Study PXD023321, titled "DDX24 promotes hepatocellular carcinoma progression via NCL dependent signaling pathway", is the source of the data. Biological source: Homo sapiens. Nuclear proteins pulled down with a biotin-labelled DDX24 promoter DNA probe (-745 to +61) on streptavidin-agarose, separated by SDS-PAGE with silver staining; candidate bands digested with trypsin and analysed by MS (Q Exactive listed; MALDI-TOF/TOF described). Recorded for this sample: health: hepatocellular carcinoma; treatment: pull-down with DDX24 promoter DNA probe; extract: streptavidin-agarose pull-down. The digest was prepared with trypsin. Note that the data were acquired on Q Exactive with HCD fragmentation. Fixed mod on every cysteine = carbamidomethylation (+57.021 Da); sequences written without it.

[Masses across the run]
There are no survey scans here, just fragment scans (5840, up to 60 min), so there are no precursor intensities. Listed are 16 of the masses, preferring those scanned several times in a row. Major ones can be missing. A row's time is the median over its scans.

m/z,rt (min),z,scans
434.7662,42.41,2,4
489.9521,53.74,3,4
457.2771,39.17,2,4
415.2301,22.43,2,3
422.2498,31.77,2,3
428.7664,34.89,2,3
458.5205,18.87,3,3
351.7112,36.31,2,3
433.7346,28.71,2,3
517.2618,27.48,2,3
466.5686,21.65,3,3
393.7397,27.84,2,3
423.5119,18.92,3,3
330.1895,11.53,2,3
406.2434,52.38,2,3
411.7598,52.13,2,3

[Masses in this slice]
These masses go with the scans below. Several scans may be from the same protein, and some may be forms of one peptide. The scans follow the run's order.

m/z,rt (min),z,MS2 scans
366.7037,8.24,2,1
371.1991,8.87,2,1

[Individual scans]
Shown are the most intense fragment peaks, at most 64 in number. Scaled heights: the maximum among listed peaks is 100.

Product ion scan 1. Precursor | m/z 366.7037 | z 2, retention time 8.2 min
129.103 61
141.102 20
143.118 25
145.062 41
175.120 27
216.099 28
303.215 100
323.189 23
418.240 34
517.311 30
What it could be:
  SGAVDKR (99%)
Protein: Kinesin-like protein KIF11 (KIF11, P52732)
Interpreted peaks: 175.120 = y1; 303.215 = y2; 418.240 = y3; 517.311 = y4; 323.189 = y6++; 145.062 = b2; 216.099 = b3

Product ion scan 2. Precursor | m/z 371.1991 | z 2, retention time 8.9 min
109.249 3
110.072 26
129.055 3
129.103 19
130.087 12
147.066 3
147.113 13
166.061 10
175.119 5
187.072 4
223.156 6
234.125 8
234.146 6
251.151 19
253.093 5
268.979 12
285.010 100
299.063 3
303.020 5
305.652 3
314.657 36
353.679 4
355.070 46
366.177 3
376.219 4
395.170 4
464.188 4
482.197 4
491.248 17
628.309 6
What it could be:
  LHDAASK (98%)
Protein: Kinesin-like protein KIF11 (KIF11, P52732)
Interpreted peaks: 147.113 = y1; 234.146 = y2; 376.219 = y4; 491.248 = y5; 628.309 = y6; 314.657 = y6++; 251.151 = b2; 366.177 = b3; 129.103 = y1-H2O; 130.087 = y1-NH3; 305.652 = y6-H2O++; 223.156 = a2; 395.170 = int. HDAA; 110.072 = imm H

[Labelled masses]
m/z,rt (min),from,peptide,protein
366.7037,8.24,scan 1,SGAVDKR,KIF11
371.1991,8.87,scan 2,LHDAASK,KIF11

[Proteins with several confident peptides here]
- Scans 1 and 2: 2 peptides of Kinesin-like protein KIF11 (KIF11, P52732). These scans cover residues 275-281 and 492-498 of its 1056 residues.